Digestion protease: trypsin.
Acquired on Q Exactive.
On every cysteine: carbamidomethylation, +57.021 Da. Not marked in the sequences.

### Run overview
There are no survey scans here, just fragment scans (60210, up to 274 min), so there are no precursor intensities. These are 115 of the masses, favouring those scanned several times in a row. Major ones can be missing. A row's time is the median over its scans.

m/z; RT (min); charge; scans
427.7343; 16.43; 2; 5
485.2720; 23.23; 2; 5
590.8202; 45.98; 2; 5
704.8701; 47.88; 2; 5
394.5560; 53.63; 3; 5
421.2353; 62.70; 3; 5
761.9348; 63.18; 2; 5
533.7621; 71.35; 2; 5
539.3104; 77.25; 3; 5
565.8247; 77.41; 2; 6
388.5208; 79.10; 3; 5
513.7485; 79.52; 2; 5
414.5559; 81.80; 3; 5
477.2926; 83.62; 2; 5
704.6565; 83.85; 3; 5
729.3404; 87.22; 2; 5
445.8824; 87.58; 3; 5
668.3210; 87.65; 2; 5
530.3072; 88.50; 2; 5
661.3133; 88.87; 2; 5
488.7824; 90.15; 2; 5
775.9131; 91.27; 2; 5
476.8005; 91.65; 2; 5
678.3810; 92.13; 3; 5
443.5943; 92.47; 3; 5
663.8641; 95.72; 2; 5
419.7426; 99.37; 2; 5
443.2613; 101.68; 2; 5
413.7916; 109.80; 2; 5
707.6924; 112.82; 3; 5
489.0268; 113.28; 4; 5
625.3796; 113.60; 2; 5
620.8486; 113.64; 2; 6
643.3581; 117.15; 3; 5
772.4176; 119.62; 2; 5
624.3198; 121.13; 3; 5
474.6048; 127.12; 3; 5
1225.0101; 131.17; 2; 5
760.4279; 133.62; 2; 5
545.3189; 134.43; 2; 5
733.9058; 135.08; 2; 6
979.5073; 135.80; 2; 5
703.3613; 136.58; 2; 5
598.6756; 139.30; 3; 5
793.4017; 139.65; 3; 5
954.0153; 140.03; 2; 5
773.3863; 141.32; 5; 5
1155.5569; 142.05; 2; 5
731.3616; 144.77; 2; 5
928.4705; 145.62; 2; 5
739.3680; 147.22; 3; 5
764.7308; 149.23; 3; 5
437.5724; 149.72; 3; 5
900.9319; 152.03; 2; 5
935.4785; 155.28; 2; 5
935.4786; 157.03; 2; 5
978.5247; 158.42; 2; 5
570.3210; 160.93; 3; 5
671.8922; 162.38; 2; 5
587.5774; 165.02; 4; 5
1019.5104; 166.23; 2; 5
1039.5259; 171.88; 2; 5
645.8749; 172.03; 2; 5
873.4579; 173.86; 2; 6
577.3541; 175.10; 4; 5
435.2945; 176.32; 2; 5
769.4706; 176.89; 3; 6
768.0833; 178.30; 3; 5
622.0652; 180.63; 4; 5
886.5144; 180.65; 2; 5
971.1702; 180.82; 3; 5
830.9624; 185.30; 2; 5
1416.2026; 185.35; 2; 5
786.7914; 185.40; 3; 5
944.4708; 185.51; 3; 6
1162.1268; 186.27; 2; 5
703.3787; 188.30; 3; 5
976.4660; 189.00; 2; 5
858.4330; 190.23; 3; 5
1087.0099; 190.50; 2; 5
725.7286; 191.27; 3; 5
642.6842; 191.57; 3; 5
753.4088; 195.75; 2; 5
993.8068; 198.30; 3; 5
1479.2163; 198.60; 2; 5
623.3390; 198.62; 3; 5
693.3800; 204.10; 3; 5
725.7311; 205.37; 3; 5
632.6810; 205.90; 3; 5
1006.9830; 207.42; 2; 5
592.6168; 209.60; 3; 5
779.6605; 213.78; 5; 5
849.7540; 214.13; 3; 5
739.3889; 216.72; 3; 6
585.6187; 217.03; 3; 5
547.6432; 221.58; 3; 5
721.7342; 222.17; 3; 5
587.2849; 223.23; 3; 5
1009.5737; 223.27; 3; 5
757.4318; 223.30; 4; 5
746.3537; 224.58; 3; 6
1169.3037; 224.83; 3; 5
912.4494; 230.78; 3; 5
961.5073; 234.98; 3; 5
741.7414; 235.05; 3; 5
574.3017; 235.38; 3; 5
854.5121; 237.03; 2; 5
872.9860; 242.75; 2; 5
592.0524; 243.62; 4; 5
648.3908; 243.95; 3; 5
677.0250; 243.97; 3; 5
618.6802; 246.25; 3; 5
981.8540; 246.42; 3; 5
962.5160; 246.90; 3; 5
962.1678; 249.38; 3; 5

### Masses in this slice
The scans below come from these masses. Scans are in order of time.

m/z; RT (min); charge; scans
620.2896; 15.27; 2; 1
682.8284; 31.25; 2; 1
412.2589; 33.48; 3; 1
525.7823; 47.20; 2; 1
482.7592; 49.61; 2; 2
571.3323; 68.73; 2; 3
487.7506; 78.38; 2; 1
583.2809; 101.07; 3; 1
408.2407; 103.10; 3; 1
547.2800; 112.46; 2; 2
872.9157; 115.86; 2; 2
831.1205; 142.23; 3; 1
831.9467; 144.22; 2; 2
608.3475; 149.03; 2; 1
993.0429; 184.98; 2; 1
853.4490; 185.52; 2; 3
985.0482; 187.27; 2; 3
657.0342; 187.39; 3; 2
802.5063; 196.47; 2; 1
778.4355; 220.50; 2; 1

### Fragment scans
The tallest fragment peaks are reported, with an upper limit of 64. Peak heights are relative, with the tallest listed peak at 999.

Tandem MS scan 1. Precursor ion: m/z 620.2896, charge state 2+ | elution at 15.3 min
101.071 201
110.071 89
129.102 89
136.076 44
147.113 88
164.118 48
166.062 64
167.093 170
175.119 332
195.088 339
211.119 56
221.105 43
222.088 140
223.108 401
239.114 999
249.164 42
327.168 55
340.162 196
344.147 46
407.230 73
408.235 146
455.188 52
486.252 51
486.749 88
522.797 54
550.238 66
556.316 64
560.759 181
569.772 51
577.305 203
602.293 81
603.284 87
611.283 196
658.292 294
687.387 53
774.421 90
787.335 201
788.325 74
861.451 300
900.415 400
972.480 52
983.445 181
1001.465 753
Marked peaks:
175.12 y1 +R
658.29 y6
787.34 y7 +E
900.42 y8 +L
1001.47 y9 +T
569.77 y10^2+ +H
239.11 b2 +TH
340.16 b3 +T
983.45 y9-18
560.76 y10-18^2+
221.11 b2-18
211.12 a2
611.28 prec-18^2+
110.07 Imm-H
Possible sequences:
* THTLEGSSHDR, 99%

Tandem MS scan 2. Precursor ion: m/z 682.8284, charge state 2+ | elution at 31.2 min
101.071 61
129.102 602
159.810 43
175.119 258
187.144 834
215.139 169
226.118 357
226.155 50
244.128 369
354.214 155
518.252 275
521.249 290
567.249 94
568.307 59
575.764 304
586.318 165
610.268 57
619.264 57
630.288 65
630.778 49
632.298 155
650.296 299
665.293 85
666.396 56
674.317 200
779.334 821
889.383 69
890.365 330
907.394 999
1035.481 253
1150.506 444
Marked peaks:
175.12 y1 +R
521.25 y4 +SCV
650.30 y5 +E
779.33 y6 +E
907.39 y7 +Q
1035.48 y8 +K
518.25 y8^2+
1150.51 y9 +D
575.76 y9^2+
632.30 y10^2+ +L
215.14 b2 +TL
586.32 b5 +DKQ
889.38 y7-18
890.37 y7-17
567.25 y9-17^2+
568.31 b5-18
187.14 a2
674.32 prec-17^2+
244.13 DK internal
101.07 Imm-Q
Possible sequences:
* TLDKQEESCVR, 99%

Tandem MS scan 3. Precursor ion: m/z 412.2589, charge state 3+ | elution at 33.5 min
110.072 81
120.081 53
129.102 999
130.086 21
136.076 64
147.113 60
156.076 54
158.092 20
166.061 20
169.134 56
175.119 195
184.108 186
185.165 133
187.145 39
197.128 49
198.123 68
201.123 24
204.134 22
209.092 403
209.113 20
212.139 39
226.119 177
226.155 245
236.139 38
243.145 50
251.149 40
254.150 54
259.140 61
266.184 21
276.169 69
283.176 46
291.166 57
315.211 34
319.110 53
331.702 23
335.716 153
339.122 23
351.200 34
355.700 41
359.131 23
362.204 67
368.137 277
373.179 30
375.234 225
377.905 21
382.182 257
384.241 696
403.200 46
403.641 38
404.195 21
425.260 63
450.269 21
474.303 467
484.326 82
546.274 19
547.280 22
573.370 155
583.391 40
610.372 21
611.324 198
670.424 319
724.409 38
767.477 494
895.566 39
Marked peaks:
175.12 y1 +R
276.17 y2 +T
375.23 y3 +V
474.30 y4 +V
573.37 y5 +V
670.42 y6 +P
335.72 y6^2+
767.48 y7 +P
384.24 y7^2+
895.57 y8 +K
243.15 b2 +NK
283.18 b5^2+ +PKP
331.70 b6^2+ +P
158.09 y1-17
259.14 y2-17
226.12 b2-17
169.13 PV-28 internal
197.13 PV internal
201.12 VT internal
226.16 KP internal
Possible sequences:
* NKPKPPVVVTR, 99%

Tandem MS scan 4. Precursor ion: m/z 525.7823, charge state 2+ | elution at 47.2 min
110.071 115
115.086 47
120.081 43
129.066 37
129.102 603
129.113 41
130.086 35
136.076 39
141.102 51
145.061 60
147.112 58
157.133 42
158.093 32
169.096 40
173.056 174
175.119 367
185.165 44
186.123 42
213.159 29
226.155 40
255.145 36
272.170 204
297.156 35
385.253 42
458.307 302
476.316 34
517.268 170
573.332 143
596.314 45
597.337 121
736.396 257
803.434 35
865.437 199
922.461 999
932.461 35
Marked peaks:
175.12 y1 +R
458.31 y4 +LAV
573.33 y5 +D
736.40 y6 +Y
865.44 y7 +E
922.46 y8 +G
186.12 b2 +KG
158.09 y1-17
169.10 b2-17
297.16 b3-18
517.27 prec-17^2+
129.11 Imm-R
136.08 Imm-Y
Possible sequences:
* KGEYDLAVR, 99%

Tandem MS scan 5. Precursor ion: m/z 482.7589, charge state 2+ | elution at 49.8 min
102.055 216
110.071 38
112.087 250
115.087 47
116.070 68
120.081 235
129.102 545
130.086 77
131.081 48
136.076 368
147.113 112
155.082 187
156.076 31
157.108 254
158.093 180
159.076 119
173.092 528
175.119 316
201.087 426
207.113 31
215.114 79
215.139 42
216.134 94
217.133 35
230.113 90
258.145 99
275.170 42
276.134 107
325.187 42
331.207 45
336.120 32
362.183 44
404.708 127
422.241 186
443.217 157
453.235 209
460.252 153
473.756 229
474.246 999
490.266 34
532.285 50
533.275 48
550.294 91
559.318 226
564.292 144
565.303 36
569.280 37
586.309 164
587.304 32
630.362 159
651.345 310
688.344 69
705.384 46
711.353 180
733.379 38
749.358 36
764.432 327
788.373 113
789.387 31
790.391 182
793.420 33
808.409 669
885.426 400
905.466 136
Marked peaks:
175.12 y1 +R
564.29 y5
711.35 y6 +F
808.41 y7 +P
404.71 y7^2+
586.31 b5
733.38 b6 +F
790.39 b7 +G
157.11 y1-18
158.09 y1-17
215.11 y2-17
362.18 y3-17
569.28 b5-17
705.38 a6
473.76 prec-18^2+
474.25 prec-17^2+
112.09 Imm-R-17
120.08 Imm-F
Possible sequences:
* RPFGQFGR, 99%

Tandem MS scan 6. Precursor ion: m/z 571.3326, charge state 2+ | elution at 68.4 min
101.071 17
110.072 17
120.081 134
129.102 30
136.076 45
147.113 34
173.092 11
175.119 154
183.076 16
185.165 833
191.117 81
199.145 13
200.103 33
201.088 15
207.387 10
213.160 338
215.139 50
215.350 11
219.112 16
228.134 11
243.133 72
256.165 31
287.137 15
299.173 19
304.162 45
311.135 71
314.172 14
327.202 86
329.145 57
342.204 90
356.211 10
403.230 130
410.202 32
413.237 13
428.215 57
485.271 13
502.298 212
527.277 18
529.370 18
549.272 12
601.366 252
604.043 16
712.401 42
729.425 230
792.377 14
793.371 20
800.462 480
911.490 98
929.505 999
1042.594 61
Marked peaks:
175.12 y1 +R
729.43 y5
800.46 y6 +A
929.51 y7 +E
1042.59 y8 +I
213.16 b2 +VI
342.20 b3 +E
413.24 b4 +A
527.28 b5 +N
712.40 y5-17
911.49 y7-18
185.17 a2
173.09 EA-28 internal
183.08 EA-18 internal
201.09 EA internal
215.14 IE-28 internal
243.13 IE internal
314.17 IEA internal
428.22 IEAN internal
101.07 Imm-Q
Possible sequences:
* VIEANQRRR, 99%

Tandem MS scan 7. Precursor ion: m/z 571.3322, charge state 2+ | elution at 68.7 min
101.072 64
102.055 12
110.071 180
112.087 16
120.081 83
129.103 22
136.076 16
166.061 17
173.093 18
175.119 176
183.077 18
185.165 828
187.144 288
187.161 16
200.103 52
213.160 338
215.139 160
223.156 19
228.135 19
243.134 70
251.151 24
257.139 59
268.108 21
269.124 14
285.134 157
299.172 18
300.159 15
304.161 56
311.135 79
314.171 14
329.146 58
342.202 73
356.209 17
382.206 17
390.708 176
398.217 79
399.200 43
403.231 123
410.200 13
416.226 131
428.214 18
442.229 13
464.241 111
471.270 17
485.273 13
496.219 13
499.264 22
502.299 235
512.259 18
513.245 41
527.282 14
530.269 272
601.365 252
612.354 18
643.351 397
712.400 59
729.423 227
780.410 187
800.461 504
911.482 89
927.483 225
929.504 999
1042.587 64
Same precursor as scan 6 and at about the same time. Shared peaks include scan 6's b2, b3, b5, y1, y5, y6, y7 and y8.
Marked peaks:
175.12 y1 +R
729.42 y5
800.46 y6 +A
929.50 y7 +E
1042.59 y8 +I
213.16 b2 +VI
342.20 b3 +E
527.28 b5 +AN
712.40 y5-17
185.17 a2
215.14 IE-28 internal
243.13 IE internal
314.17 IEA internal
428.21 IEAN internal
101.07 Imm-Q
102.06 Imm-E
112.09 Imm-R-17
Possible sequences:
* VIEANQRRR, 99%

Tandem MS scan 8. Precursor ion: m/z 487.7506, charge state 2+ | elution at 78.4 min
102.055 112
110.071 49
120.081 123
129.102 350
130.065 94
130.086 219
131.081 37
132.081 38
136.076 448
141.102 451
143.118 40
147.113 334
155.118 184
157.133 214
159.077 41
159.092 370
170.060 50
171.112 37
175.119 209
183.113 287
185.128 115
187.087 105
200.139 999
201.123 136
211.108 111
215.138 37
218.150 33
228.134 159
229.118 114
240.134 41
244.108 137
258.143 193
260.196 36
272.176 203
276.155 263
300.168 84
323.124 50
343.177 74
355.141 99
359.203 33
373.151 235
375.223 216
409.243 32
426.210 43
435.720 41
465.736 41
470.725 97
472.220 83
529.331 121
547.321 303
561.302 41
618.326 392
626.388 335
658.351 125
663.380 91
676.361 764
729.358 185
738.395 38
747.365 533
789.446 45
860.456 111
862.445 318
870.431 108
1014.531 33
Marked peaks:
147.11 y1 +K
276.16 y2 +E
375.22 y3 +V
561.30 y4 +W
618.33 y5 +G
747.37 y6 +E
860.46 y7 +L
228.13 b2 +NL
129.10 y1-18
130.09 y1-17
258.14 y2-18
729.36 y6-18
211.11 b2-17
200.14 a2
343.18 GWV internal
355.14 EGW-18 internal
373.15 EGW internal
472.22 EGWV internal
102.06 Imm-E
159.09 Imm-W
Possible sequences:
* NLEGWVEK, 99%

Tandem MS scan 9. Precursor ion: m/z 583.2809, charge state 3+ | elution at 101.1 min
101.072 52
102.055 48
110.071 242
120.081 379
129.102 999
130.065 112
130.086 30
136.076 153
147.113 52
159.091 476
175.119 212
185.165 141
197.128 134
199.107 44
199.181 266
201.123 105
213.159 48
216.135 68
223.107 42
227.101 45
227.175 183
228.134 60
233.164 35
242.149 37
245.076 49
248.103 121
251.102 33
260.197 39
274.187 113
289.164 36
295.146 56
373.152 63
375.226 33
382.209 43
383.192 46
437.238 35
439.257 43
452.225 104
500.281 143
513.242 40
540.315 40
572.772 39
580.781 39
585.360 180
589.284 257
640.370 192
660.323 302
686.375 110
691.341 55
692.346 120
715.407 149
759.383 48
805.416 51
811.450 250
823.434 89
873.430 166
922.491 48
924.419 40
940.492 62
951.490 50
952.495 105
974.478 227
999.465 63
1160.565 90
Marked peaks:
175.12 y1 +R
289.16 y2 +N
452.23 y3 +Y
589.28 y4 +H
295.15 y4^2+
660.32 y5 +A
759.38 y6 +V
873.43 y7 +N
974.48 y8 +T
1160.57 y9 +W
580.78 y9^2+
216.14 b2 +SK
199.11 b2-17
373.15 ADW internal
110.07 Imm-H
136.08 Imm-Y
159.09 Imm-W
Possible sequences:
* SKADWWTNVAHYNR, 99%

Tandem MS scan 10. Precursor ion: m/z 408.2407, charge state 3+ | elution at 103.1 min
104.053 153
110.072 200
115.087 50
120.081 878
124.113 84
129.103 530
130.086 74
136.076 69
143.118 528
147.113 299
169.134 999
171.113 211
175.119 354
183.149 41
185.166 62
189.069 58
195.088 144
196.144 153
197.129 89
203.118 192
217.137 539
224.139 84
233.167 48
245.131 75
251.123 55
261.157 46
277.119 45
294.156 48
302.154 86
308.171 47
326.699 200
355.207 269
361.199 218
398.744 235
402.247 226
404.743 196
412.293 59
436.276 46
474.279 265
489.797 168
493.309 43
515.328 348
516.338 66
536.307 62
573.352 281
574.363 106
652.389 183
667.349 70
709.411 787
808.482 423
Marked peaks:
175.12 y1 +R
402.25 y3 +VQ
515.33 y4 +L
652.39 y5 +H
326.70 y5^2+
709.41 y6 +G
355.21 y6^2+
808.48 y7 +V
404.74 y7^2+
489.80 y9^2+ +GI
245.13 b2 +LM
302.15 b3 +G
217.14 a2
143.12 GI-28 internal
171.11 GI internal
189.07 MG internal
195.09 GH internal
294.16 VGH internal
308.17 GHL internal
104.05 Imm-M
110.07 Imm-H
Possible sequences:
* LMGIVGHLVQR, 99%

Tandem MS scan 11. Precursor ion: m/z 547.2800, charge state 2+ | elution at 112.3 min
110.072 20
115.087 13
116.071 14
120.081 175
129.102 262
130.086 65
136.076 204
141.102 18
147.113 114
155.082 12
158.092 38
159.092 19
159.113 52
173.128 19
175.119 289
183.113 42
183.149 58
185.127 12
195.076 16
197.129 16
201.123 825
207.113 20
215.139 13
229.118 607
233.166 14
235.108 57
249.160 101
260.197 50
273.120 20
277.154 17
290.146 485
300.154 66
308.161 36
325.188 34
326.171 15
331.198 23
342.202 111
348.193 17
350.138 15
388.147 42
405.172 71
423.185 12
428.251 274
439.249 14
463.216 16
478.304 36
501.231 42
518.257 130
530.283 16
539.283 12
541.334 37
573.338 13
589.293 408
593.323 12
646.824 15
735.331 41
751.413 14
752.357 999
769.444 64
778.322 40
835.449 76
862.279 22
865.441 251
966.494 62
Marked peaks:
175.12 y1 +R
290.15 y2 +D
405.17 y3 +D
518.26 y4 +L
589.29 y5 +A
752.36 y6 +Y
865.44 y7 +I
229.12 b2 +DL
342.20 b3 +I
158.09 y1-17
273.12 y2-17
388.15 y3-17
501.23 y4-17
735.33 y6-17
201.12 a2
185.13 AL internal
207.11 YA-28 internal
235.11 YA internal
249.16 IY-28 internal
277.15 IY internal
300.15 ALD internal
348.19 IYA internal
463.22 YALD internal
136.08 Imm-Y
Possible sequences:
* DLIYALDDR, 99%

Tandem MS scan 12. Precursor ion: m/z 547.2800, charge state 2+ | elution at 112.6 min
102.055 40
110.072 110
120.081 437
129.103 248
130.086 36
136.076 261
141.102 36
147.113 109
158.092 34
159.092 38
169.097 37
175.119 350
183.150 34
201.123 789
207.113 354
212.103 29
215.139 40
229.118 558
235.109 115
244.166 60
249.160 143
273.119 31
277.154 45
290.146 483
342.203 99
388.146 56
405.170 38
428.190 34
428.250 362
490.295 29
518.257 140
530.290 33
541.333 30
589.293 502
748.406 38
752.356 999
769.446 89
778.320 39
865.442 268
The same precursor as scan 11 and at about the same time. The peaks in common include scan 11's b3, y1, y2, y3, y4, y5, y6 and y7.
Marked peaks:
175.12 y1 +R
290.15 y2 +D
405.17 y3 +D
518.26 y4 +L
589.29 y5 +A
752.36 y6 +Y
865.44 y7 +I
229.12 b2 +DL
342.20 b3 +I
158.09 y1-17
273.12 y2-17
388.15 y3-17
201.12 a2
207.11 YA-28 internal
235.11 YA internal
249.16 IY-28 internal
277.15 IY internal
136.08 Imm-Y
Possible sequences:
* DLIYALDDR, 99%

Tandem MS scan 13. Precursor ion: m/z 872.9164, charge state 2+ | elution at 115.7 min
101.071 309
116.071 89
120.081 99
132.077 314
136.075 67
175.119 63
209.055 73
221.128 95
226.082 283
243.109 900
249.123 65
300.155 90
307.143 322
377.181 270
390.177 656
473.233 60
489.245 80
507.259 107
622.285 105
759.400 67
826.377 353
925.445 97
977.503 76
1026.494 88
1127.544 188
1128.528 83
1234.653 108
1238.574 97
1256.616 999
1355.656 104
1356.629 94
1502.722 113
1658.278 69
Marked peaks:
307.14 y2 +CK
507.26 y4 +TV
622.29 y5 +D
826.38 y7 +GF
925.45 y8 +V
1026.49 y9 +T
1127.54 y10 +T
1355.66 y12 +VE
1502.72 y13 +F
243.11 b2 +NQ
390.18 b3 +F
489.25 b4 +V
1238.57 b11
226.08 b2-17
101.07 Imm-Q
120.08 Imm-F
Possible sequences:
* NQFVETTVGFDTVCK, 99%

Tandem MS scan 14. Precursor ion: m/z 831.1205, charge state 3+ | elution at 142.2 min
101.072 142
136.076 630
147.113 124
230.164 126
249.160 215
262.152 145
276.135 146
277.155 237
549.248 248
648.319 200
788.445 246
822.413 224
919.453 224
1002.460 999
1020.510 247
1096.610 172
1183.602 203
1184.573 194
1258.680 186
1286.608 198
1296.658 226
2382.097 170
Marked peaks:
147.11 y1 +K
549.25 y5
648.32 y6 +V
1020.51 y10
1183.60 y11 +Y
1296.66 y12 +L
277.16 b2 +LY
1096.61 b10
249.16 a2
136.08 Imm-Y
Possible sequences:
* LYNKVPPNGLVLYTGTIVTEDGK, 90%

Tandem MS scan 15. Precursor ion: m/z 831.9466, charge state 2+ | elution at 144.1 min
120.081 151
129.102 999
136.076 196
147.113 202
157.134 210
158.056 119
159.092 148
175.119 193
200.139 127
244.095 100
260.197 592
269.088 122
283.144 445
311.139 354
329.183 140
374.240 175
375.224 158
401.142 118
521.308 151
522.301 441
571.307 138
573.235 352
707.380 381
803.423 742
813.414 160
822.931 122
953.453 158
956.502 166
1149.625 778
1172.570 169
Marked peaks:
147.11 y1 +K
260.20 y2 +L
374.24 y3 +N
521.31 y4 +F
707.38 y5 +W
200.14 b2 +KA
329.18 b3 +E
571.31 b5 +EL
956.50 b9
129.10 y1-18
822.93 prec-18^2+
120.08 Imm-F
159.09 Imm-W
Possible sequences:
* KAEELASNIWFNLK, 99%

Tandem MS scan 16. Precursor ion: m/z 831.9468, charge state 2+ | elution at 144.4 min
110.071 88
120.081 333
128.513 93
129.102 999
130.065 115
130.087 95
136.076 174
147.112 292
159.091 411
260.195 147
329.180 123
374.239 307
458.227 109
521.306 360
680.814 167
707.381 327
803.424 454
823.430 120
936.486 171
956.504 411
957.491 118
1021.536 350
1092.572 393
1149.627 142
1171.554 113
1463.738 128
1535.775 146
The same precursor as scan 15 and at about the same time. Recurring here: that scan's b3, b9, y1, y2, y3, y4 and y5.
Marked peaks:
147.11 y1 +K
260.20 y2 +L
374.24 y3 +N
521.31 y4 +F
707.38 y5 +W
1021.54 y8 +SNI
1092.57 y9 +A
1463.74 y12 +EEL
329.18 b3 +KAE
458.23 b4 +E
956.50 b9
129.10 y1-18
130.09 y1-17
823.43 prec-17^2+
120.08 Imm-F
159.09 Imm-W
Possible sequences:
* KAEELASNIWFNLK, 99%

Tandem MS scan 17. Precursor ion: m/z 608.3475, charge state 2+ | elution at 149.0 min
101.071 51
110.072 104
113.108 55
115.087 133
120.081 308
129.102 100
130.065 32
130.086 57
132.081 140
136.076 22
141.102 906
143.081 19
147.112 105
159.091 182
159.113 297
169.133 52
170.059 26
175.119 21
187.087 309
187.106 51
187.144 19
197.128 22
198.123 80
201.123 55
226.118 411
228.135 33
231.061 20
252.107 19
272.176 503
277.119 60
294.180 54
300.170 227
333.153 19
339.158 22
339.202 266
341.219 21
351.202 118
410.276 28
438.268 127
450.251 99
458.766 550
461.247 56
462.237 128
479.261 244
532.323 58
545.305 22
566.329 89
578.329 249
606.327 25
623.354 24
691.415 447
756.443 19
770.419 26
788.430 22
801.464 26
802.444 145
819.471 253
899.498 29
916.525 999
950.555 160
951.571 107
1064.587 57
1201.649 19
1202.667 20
Marked peaks:
147.11 y1 +K
294.18 y2 +F
351.20 y3 +G
479.26 y4 +Q
578.33 y5 +V
691.42 y6 +L
819.47 y7 +Q
916.53 y8 +P
458.77 y8^2+
300.17 b2 +LW
129.10 y1-18
130.09 y1-17
461.25 y4-18
462.24 y4-17
802.44 y7-17
899.50 y8-17
450.25 y8-17^2+
272.18 a2
198.12 PQ-28 internal
226.12 PQ internal
228.14 VQ internal
333.15 QGF internal
339.20 PQL internal
341.22 QLV internal
438.27 PQLV internal
566.33 PQLVQ internal
623.35 PQLVQG internal
101.07 Imm-Q
120.08 Imm-F
159.09 Imm-W
Possible sequences:
* LWPQLVQGFK, 99%

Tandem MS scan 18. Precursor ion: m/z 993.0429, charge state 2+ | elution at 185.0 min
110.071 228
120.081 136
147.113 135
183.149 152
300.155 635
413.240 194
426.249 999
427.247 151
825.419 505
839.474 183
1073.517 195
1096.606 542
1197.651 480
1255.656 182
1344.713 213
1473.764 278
Marked peaks:
426.25 y4
839.47 y8
1096.61 y11 +GTV
1197.65 y12 +T
1344.71 y13 +F
1473.76 y14 +E
300.16 b3 +ALD
413.24 b4 +L
120.08 Imm-F
Possible sequences:
* ALDLVEFTGTVTQAIPGPR, 90%

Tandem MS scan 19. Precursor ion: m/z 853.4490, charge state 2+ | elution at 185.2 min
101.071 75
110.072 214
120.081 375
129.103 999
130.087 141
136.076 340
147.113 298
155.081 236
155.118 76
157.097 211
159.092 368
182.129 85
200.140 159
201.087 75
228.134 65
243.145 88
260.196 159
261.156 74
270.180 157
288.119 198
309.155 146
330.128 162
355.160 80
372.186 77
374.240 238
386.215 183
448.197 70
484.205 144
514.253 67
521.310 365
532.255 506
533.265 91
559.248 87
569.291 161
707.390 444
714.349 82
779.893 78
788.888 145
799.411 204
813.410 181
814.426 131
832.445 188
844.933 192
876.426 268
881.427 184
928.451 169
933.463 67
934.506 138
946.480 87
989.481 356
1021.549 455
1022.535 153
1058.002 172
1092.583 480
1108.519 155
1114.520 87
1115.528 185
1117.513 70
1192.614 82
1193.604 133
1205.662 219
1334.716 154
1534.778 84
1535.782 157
Against scan 16, the neutral mass is about 43.00 Da heavier. Recurring here: scan 16's y1, y2, y3, y4, y5, y8 and y9. Moved by the same mass: scan 16's b3 to 372.19.
Marked peaks:
147.11 y1 +K
260.20 y2 +L
374.24 y3 +N
521.31 y4 +F
707.39 y5 +W
934.51 y7 +NI
1021.55 y8 +S
1092.58 y9 +A
1205.66 y10 +L
1334.72 y11 +E
1534.78 y13 +AE
243.15 b2 +[Carbamyl]-KA
372.19 b3 +E
129.10 y1-18
130.09 y1-17
355.16 b3-17
484.21 b4-17
844.93 prec-17^2+
330.13 AEE internal
448.20 WFN internal
120.08 Imm-F
159.09 Imm-W
Possible sequences:
* [Carbamyl]-KAEELASNIWFNLK, 85%

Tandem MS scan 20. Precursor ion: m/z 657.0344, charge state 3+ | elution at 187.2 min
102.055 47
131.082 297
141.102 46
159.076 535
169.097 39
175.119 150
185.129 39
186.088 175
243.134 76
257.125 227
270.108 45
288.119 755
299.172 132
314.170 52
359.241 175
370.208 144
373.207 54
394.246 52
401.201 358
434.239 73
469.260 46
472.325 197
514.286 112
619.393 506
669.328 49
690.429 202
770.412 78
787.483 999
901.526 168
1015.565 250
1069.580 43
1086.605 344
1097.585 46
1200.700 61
Marked peaks:
175.12 y1 +R
359.24 y3 +AL
472.33 y4 +L
619.39 y5 +F
690.43 y6 +A
787.48 y7 +P
394.25 y7^2+
901.53 y8 +N
1015.57 y9 +N
1086.61 y10 +A
159.08 b2 +SA
288.12 b3 +E
401.20 b4 +L
514.29 b5 +I
1069.58 y10-17
270.11 b3-18
131.08 a2
373.21 a4
141.10 PA-28 internal
169.10 PA internal
185.13 AI internal
186.09 GQ internal
243.13 EL internal
257.13 GQA internal
299.17 IGQ internal
314.17 AEL internal
370.21 IGQA internal
102.06 Imm-E
Possible sequences:
* SAELIGQAIANNPAFLALR, 99%

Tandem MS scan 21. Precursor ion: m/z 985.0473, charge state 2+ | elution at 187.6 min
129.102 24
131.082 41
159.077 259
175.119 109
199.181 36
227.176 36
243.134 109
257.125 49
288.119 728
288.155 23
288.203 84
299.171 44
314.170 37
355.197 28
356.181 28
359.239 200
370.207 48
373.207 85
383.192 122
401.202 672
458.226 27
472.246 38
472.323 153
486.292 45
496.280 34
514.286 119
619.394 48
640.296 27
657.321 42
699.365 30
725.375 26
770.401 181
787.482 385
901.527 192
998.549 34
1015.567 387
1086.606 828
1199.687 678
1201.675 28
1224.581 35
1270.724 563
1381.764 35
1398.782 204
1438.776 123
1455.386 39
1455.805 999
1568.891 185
The same neutral mass as scan 20, in a different charge state and at about the same time. Shared peaks include that scan's y1, y3, y4, y5, y7, y8, y9 and y10.
Marked peaks:
175.12 y1 +R
288.20 y2 +L
359.24 y3 +A
472.32 y4 +L
619.39 y5 +F
787.48 y7 +PA
901.53 y8 +N
1015.57 y9 +N
1086.61 y10 +A
1199.69 y11 +I
1270.72 y12 +A
1398.78 y13 +Q
1455.81 y14 +G
1568.89 y15 +I
159.08 b2 +SA
288.12 b3 +E
401.20 b4 +L
514.29 b5 +I
699.37 b7 +GQ
770.40 b8 +A
998.55 y9-17
1381.76 y13-17
1438.78 y14-17
383.19 b4-18
496.28 b5-18
131.08 a2
373.21 a4
486.29 a5
199.18 LI-28 internal
227.18 LI internal
243.13 EL internal
257.13 GQA internal
299.17 IGQ internal
314.17 AEL internal
370.21 IGQA internal
Possible sequences:
* SAELIGQAIANNPAFLALR, 99%

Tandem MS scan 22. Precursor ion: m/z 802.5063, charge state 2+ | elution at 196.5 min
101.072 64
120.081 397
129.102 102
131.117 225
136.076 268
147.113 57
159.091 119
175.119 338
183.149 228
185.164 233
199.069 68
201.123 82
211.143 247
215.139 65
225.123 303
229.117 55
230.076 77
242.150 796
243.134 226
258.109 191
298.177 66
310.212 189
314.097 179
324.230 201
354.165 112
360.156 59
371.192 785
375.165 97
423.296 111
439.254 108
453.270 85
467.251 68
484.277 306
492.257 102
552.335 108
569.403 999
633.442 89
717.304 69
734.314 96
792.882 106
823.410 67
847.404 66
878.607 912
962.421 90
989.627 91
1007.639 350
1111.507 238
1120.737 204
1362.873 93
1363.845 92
Marked peaks:
147.11 y1 +K
569.40 y5
878.61 y8 +PLV
1007.64 y9 +E
1120.74 y10 +L
1362.87 y12 +EL
242.15 b2 +LQ
371.19 b3 +E
484.28 b4 +L
129.10 y1-18
989.63 y9-18
225.12 b2-17
354.17 b3-17
467.25 b4-17
183.15 PL-28 internal
211.14 PL internal
215.14 EL-28 internal
243.13 EL internal
258.11 QE internal
310.21 PLV internal
324.23 PLI internal
423.30 LVPL internal
439.25 EPLV internal
453.27 LLEP internal
101.07 Imm-Q
Possible sequences:
* LQELLEPLVPLIVK, 99%

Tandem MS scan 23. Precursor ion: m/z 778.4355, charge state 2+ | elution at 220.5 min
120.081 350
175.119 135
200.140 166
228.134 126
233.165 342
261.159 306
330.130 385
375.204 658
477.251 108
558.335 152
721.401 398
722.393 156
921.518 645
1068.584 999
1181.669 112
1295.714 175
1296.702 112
Marked peaks:
175.12 y1 +R
558.34 y5
721.40 y6 +Y
921.52 y8 +SL
1068.58 y9 +F
1181.67 y10 +L
1295.71 y11 +N
261.16 b2 +LF
375.20 b3 +N
722.39 b6 +LFS
233.17 a2
200.14 NL-28 internal
228.13 NL internal
120.08 Imm-F
Possible sequences:
* LFNLFSLYGNIVR, 99%

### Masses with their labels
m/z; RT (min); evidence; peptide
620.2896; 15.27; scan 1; THTLEGSSHDR
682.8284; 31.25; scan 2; TLDKQEESCVR
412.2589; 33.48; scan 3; NKPKPPVVVTR
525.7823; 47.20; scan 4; KGEYDLAVR
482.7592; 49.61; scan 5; RPFGQFGR
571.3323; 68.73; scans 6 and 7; VIEANQRRR
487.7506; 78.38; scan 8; NLEGWVEK
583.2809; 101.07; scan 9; SKADWWTNVAHYNR
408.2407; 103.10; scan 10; LMGIVGHLVQR
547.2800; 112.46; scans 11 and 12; DLIYALDDR
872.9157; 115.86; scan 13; NQFVETTVGFDTVCK
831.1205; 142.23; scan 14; LYNKVPPNGLVLYTGTIVTEDGK
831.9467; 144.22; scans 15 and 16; KAEELASNIWFNLK
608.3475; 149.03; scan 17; LWPQLVQGFK
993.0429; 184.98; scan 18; ALDLVEFTGTVTQAIPGPR
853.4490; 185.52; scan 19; [Carbamyl]-KAEELASNIWFNLK
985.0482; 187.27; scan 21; SAELIGQAIANNPAFLALR
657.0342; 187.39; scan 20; SAELIGQAIANNPAFLALR
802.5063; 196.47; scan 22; LQELLEPLVPLIVK
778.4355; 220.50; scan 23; LFNLFSLYGNIVR